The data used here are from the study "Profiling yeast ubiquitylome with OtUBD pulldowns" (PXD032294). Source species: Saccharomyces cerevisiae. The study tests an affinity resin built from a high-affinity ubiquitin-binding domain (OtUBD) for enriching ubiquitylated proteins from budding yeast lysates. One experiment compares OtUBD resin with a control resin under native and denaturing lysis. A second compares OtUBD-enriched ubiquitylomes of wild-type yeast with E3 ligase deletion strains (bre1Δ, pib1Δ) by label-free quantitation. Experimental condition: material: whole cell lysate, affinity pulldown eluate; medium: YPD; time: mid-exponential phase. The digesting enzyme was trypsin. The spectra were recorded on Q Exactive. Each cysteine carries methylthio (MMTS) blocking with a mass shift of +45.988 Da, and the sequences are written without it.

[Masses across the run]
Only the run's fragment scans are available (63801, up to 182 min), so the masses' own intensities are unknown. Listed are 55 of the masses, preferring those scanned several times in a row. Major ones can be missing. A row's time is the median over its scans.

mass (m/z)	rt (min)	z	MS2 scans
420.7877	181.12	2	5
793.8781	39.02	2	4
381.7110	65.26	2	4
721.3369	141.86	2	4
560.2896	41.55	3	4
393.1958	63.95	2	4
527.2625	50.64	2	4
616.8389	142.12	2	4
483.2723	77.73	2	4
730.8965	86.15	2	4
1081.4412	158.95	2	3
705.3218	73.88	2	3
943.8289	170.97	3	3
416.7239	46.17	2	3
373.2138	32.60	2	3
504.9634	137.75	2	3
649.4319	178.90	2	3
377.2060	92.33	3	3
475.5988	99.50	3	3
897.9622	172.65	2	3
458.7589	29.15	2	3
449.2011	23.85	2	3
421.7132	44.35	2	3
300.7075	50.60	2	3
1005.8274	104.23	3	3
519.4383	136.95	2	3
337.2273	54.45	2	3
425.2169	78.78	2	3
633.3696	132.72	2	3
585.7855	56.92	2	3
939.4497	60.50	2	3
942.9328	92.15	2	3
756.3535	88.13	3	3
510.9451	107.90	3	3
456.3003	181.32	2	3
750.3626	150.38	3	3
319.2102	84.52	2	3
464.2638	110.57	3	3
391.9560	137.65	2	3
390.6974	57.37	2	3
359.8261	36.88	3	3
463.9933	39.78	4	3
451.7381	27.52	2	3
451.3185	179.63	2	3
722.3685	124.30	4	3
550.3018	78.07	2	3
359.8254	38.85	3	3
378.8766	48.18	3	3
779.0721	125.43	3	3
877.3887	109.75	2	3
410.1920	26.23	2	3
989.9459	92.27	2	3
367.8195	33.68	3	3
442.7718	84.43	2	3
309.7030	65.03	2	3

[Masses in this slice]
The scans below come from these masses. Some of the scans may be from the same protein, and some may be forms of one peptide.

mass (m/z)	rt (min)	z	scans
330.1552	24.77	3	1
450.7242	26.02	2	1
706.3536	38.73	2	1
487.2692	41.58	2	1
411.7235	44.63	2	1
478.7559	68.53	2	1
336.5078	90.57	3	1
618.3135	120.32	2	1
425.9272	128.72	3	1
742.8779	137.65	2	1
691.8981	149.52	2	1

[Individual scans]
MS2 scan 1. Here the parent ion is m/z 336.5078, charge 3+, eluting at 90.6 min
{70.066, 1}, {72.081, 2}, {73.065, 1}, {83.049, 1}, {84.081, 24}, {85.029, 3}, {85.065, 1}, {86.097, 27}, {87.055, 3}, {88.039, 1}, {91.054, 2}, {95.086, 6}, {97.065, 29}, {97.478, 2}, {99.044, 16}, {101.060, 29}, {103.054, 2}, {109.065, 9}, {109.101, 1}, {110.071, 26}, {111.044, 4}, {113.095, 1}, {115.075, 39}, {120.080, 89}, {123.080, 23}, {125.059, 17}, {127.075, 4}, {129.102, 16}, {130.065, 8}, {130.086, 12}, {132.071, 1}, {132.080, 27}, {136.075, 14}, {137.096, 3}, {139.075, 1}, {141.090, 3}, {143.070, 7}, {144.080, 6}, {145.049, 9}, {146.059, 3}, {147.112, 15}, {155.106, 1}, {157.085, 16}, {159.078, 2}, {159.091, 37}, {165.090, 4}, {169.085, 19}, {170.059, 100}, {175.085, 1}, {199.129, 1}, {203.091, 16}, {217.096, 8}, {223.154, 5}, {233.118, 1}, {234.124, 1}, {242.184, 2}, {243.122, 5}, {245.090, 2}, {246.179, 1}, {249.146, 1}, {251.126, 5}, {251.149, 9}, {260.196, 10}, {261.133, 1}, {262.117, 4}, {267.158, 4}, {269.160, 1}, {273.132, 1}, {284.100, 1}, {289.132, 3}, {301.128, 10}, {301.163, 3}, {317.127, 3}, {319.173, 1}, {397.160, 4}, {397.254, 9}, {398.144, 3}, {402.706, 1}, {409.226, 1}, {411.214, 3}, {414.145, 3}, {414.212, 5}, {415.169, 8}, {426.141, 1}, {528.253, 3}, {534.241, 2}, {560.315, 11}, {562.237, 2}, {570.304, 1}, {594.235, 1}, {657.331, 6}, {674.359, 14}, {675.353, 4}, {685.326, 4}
ID: WFNYHLK
Confidence: 0.99
Protein: Fimbrin (SAC6, P32599)
Identified fragments: 120.080 (imm(F)), 159.091 (imm(W)), 86.097 (imm(L/I)), 110.071 (imm(H)), 84.081 (imm(K-NH3)), 129.102 (y1-H2O), 147.112 (y1), 136.075 (imm(Y)), 674.359 (y5), 130.086 (y1-NH3), 560.315 (y4), 260.196 (y2), 397.254 (y3), 415.169 (internal NYH), 657.331 (y5-NH3), 414.212 (internal YHL), 528.253 (internal NYHL), 411.214 (y6++), 87.055 (imm(N)), 242.184 (y2-H2O), 562.237 (internal FNYH), 594.235 (b4-NH3), 402.706 (y6-NH3++), 199.129 (y3++)

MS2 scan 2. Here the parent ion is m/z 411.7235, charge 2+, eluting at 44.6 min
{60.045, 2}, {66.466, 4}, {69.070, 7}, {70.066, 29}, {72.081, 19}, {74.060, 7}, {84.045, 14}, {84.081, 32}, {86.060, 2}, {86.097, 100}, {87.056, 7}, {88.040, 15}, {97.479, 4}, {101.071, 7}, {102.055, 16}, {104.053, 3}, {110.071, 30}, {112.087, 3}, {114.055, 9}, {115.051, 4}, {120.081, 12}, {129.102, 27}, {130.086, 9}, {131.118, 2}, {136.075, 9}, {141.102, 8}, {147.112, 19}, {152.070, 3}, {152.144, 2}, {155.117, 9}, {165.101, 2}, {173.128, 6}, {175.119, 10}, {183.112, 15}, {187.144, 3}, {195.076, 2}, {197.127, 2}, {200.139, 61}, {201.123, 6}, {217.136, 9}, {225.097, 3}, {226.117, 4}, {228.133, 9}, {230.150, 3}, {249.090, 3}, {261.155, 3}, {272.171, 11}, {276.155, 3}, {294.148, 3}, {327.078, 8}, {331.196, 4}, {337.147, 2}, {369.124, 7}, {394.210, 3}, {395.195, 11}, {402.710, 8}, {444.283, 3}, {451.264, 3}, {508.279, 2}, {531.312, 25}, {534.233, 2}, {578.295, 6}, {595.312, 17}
ID: NISITM(ox)K
Confidence: 0.99
Protein: Fimbrin (SAC6, P32599)
Identified fragments: 86.097 (imm(L/I)), 200.139 (a2), 84.081 (imm(K-NH3)), 129.102 (y1-H2O), 531.312 (y5-CH4SO), 147.112 (y1), 595.312 (y5), 395.195 (y3), 228.133 (b2), 130.086 (y1-NH3), 74.060 (imm(T)), 87.056 (a1), 331.196 (y3-CH4SO), 230.150 (y2-CH4SO), 294.148 (y2), 444.283 (y4-CH4SO), 104.053 (imm(M)), 60.045 (imm(S)), 508.279 (y4)

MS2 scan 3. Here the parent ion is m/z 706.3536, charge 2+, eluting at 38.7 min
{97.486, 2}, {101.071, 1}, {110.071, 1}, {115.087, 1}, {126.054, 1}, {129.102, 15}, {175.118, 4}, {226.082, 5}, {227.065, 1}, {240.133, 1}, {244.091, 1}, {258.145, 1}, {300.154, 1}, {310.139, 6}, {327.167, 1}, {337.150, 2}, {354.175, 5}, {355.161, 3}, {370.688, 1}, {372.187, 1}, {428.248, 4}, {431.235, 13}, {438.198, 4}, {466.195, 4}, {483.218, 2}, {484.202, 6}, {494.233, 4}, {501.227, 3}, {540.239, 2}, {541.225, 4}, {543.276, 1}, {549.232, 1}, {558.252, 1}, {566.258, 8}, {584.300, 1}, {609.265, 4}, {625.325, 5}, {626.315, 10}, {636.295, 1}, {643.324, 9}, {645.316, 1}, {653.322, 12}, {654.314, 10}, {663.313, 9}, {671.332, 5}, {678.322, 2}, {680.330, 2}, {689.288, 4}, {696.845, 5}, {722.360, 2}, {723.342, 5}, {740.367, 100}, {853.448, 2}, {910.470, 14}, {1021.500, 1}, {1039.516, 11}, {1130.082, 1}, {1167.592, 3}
ID: no peptide assigned

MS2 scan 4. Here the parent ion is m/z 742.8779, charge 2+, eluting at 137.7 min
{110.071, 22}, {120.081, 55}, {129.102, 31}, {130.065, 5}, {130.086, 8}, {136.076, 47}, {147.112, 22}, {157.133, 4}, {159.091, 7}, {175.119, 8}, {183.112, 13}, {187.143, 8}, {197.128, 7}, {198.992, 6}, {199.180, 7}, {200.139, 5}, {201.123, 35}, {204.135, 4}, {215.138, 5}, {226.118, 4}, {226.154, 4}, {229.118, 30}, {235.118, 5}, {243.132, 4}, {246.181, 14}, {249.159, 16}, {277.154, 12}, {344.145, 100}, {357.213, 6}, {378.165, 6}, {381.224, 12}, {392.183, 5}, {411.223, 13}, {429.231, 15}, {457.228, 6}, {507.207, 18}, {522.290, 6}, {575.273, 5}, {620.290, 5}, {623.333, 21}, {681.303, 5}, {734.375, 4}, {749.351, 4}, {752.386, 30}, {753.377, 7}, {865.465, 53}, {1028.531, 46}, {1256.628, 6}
ID: LDDLYIETFEVK
Confidence: 0.99
Protein: Pre-rRNA-processing protein PNO1 (PNO1, Q99216)
Identified fragments: 344.145 (b3), 120.081 (imm(F)), 865.465 (y7), 136.076 (imm(Y)), 1028.531 (y8), 201.123 (a2), 129.102 (y1-H2O), 752.386 (y6), 229.118 (b2), 147.112 (y1), 623.333 (y5), 507.207 (internal DDLY), 249.159 (internal LY-CO), 429.231 (a4), 246.181 (y2), 277.154 (internal LY), 130.086 (y1-NH3), 357.213 (y3-H2O), 457.228 (b4), 522.290 (y4), 1256.628 (y10), 378.165 (internal ETF), 620.290 (b5), 215.138 (internal IE-CO), 392.183 (internal DLY), 243.132 (internal IE)

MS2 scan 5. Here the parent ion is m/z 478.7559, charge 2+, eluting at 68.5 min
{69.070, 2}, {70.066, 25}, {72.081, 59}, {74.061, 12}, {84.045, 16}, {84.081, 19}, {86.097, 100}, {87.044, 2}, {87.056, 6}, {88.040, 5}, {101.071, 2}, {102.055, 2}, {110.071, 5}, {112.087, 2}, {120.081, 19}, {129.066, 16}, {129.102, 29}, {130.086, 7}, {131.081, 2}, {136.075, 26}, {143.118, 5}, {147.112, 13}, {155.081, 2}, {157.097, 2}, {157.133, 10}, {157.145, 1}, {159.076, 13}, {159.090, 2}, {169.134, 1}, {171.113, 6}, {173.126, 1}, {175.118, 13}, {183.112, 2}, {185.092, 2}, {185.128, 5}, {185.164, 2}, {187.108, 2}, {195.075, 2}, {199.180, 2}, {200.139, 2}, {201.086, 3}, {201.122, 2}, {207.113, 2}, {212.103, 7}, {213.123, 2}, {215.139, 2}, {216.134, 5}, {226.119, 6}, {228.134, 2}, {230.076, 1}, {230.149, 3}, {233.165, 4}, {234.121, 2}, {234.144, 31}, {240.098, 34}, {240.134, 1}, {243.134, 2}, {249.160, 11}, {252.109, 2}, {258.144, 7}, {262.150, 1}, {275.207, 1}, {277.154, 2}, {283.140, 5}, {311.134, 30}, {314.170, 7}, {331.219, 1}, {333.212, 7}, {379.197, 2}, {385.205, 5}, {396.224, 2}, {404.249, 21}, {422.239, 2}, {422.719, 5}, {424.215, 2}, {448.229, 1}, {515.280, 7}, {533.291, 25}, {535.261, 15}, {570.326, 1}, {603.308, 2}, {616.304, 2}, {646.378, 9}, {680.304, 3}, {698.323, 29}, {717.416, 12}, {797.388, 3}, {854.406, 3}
ID: (pyro)-QQALEAVSK
Confidence: 0.99
Protein: Fimbrin (SAC6, P32599)
Identified fragments: 86.097 (imm(L/I)), 72.081 (imm(V)), 240.098 (b2), 234.144 (y2), 311.134 (b3), 129.102 (y1-H2O), 533.291 (y5), 404.249 (y4), 84.081 (imm(K-NH3)), 84.045 (a1), 147.112 (y1), 717.416 (y7), 157.133 (internal AL-CO), 646.378 (y6), 212.103 (a2), 258.144 (y5-H2O++), 515.280 (y5-H2O), 130.086 (y1-NH3), 314.170 (internal ALE), 333.212 (y3), 171.113 (internal AV), 143.118 (internal AV-CO), 185.128 (internal AL), 216.134 (y2-H2O), 283.140 (a3), 385.205 (internal ALEA), 201.086 (internal EA), 243.134 (internal LE), 187.108 (internal VS), 102.055 (imm(E)), 101.071 (imm(Q)), 215.139 (internal LE-CO), 396.224 (a4), 424.215 (b4)

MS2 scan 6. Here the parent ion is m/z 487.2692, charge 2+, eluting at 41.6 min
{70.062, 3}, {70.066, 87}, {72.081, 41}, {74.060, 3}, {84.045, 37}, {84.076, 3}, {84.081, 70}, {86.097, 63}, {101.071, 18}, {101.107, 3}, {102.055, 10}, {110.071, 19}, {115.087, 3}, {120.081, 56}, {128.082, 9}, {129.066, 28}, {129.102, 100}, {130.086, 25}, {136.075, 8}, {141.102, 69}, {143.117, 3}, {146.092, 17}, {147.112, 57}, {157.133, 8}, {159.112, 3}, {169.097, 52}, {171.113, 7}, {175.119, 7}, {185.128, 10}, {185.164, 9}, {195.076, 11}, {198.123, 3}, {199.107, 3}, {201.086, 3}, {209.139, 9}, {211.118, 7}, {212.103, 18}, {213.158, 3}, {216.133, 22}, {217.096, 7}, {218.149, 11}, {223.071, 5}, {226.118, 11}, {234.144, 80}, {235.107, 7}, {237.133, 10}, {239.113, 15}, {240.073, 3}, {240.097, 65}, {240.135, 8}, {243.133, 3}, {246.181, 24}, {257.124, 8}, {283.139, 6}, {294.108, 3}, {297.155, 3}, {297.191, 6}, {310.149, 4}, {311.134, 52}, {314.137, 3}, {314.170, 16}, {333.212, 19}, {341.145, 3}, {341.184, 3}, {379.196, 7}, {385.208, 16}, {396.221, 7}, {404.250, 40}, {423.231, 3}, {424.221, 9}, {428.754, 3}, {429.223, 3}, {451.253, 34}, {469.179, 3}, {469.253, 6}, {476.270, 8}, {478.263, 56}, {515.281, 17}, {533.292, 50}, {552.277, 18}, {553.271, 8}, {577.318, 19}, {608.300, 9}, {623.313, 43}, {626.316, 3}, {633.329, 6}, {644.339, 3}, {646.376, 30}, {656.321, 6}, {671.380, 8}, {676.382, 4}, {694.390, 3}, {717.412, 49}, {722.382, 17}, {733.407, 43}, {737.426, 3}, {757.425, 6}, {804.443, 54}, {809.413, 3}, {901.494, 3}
Compared with scan 5, the neutral mass is about 17.03 Da heavier. Recurring here: scan 5's y1, y2, y3, y4, y5, y6 and y7. Moved by the same mass: that scan's b2 to 257.124.
ID: QQALEAVSK
Confidence: 0.99
Protein: Fimbrin (SAC6, P32599)
Identified fragments: 129.102 (y1-H2O), 234.144 (y2), 84.081 (imm(K-NH3)), 240.097 (b2-NH3), 86.097 (imm(L/I)), 147.112 (y1), 478.263 (precursor-H2O++), 311.134 (b3-NH3), 533.292 (y5), 717.412 (y7), 623.313 (b6-H2O), 72.081 (imm(V)), 404.250 (y4), 84.045 (imm(E-H2O)), 646.376 (y6), 130.086 (y1-NH3), 216.133 (y2-H2O), 333.212 (y3), 552.277 (b5-H2O), 101.071 (a1), 722.382 (b7-H2O), 515.281 (y5-H2O), 385.208 (internal ALEA), 314.170 (internal ALE), 239.113 (b2-H2O), 185.128 (internal AL), 102.055 (imm(E)), 424.221 (b4-NH3), 257.124 (b2), 157.133 (internal AL-CO), 171.113 (internal AV), 310.149 (b3-H2O), 423.231 (b4-H2O), 101.107 (imm(K)), 201.086 (internal EA), 809.413 (b8-H2O), 143.117 (internal AV-CO), 243.133 (internal LE)

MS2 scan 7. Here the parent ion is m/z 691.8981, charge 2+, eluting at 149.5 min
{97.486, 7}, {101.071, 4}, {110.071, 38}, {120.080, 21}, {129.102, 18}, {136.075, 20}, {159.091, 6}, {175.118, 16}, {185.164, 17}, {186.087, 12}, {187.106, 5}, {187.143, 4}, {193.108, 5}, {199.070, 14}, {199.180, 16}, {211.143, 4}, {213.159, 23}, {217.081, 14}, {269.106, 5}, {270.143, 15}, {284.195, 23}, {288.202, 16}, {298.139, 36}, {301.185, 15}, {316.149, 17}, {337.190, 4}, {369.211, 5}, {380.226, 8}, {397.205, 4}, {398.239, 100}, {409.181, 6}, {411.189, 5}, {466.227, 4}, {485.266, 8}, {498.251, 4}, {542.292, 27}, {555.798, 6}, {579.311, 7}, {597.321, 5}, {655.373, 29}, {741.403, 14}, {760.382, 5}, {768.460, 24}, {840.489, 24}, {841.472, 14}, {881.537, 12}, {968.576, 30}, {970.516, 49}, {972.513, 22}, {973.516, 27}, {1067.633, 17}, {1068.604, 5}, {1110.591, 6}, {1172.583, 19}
ID: ESVVSLILGSPPGK
Confidence: 0.99
Protein: Pre-rRNA-processing protein PNO1 (PNO1, Q99216)
Identified fragments: 398.239 (y4), 298.139 (b3-H2O), 968.576 (y10), 655.373 (y7), 542.292 (y6), 768.460 (y8), 284.195 (internal ILG), 129.102 (y1-H2O), 316.149 (b3), 1067.633 (y11), 301.185 (y3), 199.070 (b2-H2O), 217.081 (b2), 881.537 (y9), 380.226 (y4-H2O), 485.266 (y5), 597.321 (b6-H2O), 187.106 (y2-NH3), 397.205 (b4-H2O)

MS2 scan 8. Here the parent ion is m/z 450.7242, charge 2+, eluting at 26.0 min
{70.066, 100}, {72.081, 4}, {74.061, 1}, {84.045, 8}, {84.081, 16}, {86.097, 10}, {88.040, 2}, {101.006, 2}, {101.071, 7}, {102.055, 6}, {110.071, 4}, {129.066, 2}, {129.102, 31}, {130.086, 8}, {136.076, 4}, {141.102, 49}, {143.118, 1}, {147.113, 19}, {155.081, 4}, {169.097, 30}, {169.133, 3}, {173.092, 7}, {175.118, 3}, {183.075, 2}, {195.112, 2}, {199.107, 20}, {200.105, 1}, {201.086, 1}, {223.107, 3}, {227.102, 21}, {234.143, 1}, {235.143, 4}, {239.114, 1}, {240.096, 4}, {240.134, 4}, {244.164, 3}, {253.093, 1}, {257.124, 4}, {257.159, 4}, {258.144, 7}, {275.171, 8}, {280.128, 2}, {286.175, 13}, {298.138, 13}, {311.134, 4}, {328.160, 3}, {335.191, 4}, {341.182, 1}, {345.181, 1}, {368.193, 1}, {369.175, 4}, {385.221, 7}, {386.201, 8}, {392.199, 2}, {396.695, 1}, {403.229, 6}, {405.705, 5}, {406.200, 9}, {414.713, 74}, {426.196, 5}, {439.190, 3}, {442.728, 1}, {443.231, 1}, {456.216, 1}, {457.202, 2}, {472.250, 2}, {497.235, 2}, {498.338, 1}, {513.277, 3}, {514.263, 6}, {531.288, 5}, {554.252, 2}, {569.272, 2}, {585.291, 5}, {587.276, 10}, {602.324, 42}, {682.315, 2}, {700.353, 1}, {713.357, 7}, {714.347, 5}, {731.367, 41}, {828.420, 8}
ID: unassigned

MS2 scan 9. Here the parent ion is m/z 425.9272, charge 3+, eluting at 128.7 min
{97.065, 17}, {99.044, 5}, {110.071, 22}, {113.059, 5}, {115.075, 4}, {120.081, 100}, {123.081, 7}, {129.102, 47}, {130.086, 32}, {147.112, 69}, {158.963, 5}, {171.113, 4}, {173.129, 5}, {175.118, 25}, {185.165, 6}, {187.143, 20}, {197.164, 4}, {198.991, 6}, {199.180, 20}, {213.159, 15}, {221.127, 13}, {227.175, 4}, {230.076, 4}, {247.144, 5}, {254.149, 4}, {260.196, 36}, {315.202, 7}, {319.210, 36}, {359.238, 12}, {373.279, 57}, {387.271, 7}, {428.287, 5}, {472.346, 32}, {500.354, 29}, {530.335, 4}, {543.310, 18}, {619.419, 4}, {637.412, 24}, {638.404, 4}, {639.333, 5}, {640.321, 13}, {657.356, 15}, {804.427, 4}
ID: KVSLDNFVLLK
Confidence: 0.99
Protein: Protein kinase C-like 1 (PKC1, P24583)
Identified fragments: 120.081 (imm(F)), 147.112 (y1), 373.279 (y3), 129.102 (y1-H2O), 260.196 (y2), 472.346 (y4), 130.086 (y1-NH3), 199.180 (internal LL-CO), 187.143 (y3++), 543.310 (b5), 213.159 (internal VL), 657.356 (b6), 640.321 (b6-NH3), 315.202 (b3), 185.165 (internal VL-CO), 428.287 (b4), 247.144 (internal FV), 804.427 (b7), 619.419 (y5), 230.076 (internal DN), 227.175 (internal LL)

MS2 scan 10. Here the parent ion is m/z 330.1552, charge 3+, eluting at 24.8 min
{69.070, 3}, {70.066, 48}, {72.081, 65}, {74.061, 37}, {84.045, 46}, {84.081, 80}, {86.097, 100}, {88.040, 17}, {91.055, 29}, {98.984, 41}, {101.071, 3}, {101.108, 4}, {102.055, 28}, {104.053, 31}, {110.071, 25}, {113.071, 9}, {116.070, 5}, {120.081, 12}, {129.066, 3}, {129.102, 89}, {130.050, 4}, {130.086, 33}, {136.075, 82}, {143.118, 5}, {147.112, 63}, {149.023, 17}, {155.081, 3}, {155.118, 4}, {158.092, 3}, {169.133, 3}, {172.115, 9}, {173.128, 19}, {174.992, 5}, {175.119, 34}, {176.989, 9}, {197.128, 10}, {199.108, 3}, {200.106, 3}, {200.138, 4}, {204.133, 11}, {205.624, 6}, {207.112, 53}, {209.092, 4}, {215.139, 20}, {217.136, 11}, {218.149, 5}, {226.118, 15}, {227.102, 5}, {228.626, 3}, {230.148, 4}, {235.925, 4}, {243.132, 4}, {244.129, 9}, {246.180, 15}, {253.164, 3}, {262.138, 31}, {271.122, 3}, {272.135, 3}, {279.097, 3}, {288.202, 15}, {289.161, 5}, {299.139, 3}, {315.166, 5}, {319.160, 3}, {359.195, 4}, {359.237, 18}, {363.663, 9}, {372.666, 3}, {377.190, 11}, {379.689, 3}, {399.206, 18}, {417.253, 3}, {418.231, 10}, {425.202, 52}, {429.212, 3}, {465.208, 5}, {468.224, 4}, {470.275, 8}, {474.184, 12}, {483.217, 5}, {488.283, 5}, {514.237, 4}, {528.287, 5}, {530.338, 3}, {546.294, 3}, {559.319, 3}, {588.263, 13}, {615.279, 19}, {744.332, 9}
ID: MLETDHSR
Confidence: 0.99
Protein: Siderophore iron transporter ENB1 (ENB1, Q08299)
Identified fragments: 86.097 (imm(L/I)), 84.045 (imm(E-H2O)), 74.061 (imm(T)), 175.119 (y1), 104.053 (imm(M)), 102.055 (imm(E)), 110.071 (imm(H)), 615.279 (y5), 399.206 (y3), 88.040 (imm(D)), 217.136 (a2), 363.663 (y6-H2O++), 744.332 (y6), 514.237 (y4), 200.106 (y3++), 372.666 (y6++), 429.212 (y7++), 299.139 (y5-H2O++), 158.092 (y1-NH3)

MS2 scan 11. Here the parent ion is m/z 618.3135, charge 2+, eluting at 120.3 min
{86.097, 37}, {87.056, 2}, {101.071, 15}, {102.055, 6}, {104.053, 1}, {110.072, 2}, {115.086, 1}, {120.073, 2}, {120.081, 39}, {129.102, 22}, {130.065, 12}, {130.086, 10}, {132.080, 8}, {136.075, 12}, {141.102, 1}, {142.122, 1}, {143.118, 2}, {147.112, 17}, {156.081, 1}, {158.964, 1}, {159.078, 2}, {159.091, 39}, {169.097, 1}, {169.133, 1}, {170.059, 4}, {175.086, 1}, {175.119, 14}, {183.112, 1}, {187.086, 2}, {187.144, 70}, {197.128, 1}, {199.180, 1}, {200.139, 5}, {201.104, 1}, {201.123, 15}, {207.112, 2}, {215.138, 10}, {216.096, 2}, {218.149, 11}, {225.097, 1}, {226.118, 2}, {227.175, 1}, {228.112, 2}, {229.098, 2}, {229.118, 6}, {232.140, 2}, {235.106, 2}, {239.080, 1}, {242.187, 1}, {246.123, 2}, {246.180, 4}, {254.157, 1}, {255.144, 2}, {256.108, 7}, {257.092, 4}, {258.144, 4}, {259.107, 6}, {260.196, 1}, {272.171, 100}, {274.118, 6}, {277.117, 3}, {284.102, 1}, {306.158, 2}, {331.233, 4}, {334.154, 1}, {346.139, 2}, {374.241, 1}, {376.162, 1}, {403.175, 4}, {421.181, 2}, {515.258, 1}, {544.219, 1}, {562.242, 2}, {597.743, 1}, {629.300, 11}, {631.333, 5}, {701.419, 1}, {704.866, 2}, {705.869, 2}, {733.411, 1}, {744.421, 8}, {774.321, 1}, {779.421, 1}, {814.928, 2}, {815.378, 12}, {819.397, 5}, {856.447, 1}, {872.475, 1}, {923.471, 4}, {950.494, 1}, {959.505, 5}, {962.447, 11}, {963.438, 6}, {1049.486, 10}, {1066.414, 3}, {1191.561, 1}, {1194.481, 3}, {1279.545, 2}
ID: (ac)-SFSQLEQNIK
Confidence: 0.90
Protein: Protein kinase C-like 1 (PKC1, P24583)
Identified fragments: 120.081 (imm(F)), 86.097 (imm(L/I)), 129.102 (y1-H2O), 147.112 (y1), 101.071 (imm(Q)), 130.086 (y1-NH3), 744.421 (y6), 102.055 (a1), 259.107 (b2-H2O), 631.333 (y5), 959.505 (y8), 277.117 (b2), 87.056 (imm(N)), 346.139 (b3-H2O), 872.475 (y7), 374.241 (y3), 242.187 (y2-H2O), 260.196 (y2)

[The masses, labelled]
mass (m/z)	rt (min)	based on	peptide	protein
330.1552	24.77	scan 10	MLETDHSR	ENB1
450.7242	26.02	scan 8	unlabelled	-
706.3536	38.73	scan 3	unlabelled	-
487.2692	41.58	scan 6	QQALEAVSK	SAC6
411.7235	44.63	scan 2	NISITM(ox)K	SAC6
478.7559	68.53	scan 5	(pyro)-QQALEAVSK	SAC6
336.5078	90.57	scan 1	WFNYHLK	SAC6
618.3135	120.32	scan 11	(ac)-SFSQLEQNIK	PKC1
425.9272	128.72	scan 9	KVSLDNFVLLK	PKC1
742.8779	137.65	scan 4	LDDLYIETFEVK	PNO1
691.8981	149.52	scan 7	ESVVSLILGSPPGK	PNO1

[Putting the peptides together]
- Scans 1, 2, 5 and 6: 3 peptides of Fimbrin (SAC6, P32599). These scans cover residues 39-47, 296-302 and 520-526 of its 642 residues.
- Scans 4 and 7: 2 peptides of Pre-rRNA-processing protein PNO1 (PNO1, Q99216). These scans cover residues 177-188 and 245-258 of its 274 residues.
- Scans 9 and 11: 2 peptides of Protein kinase C-like 1 (PKC1, P24583). These scans cover residues 2-11 and 818-828 of its 1151 residues.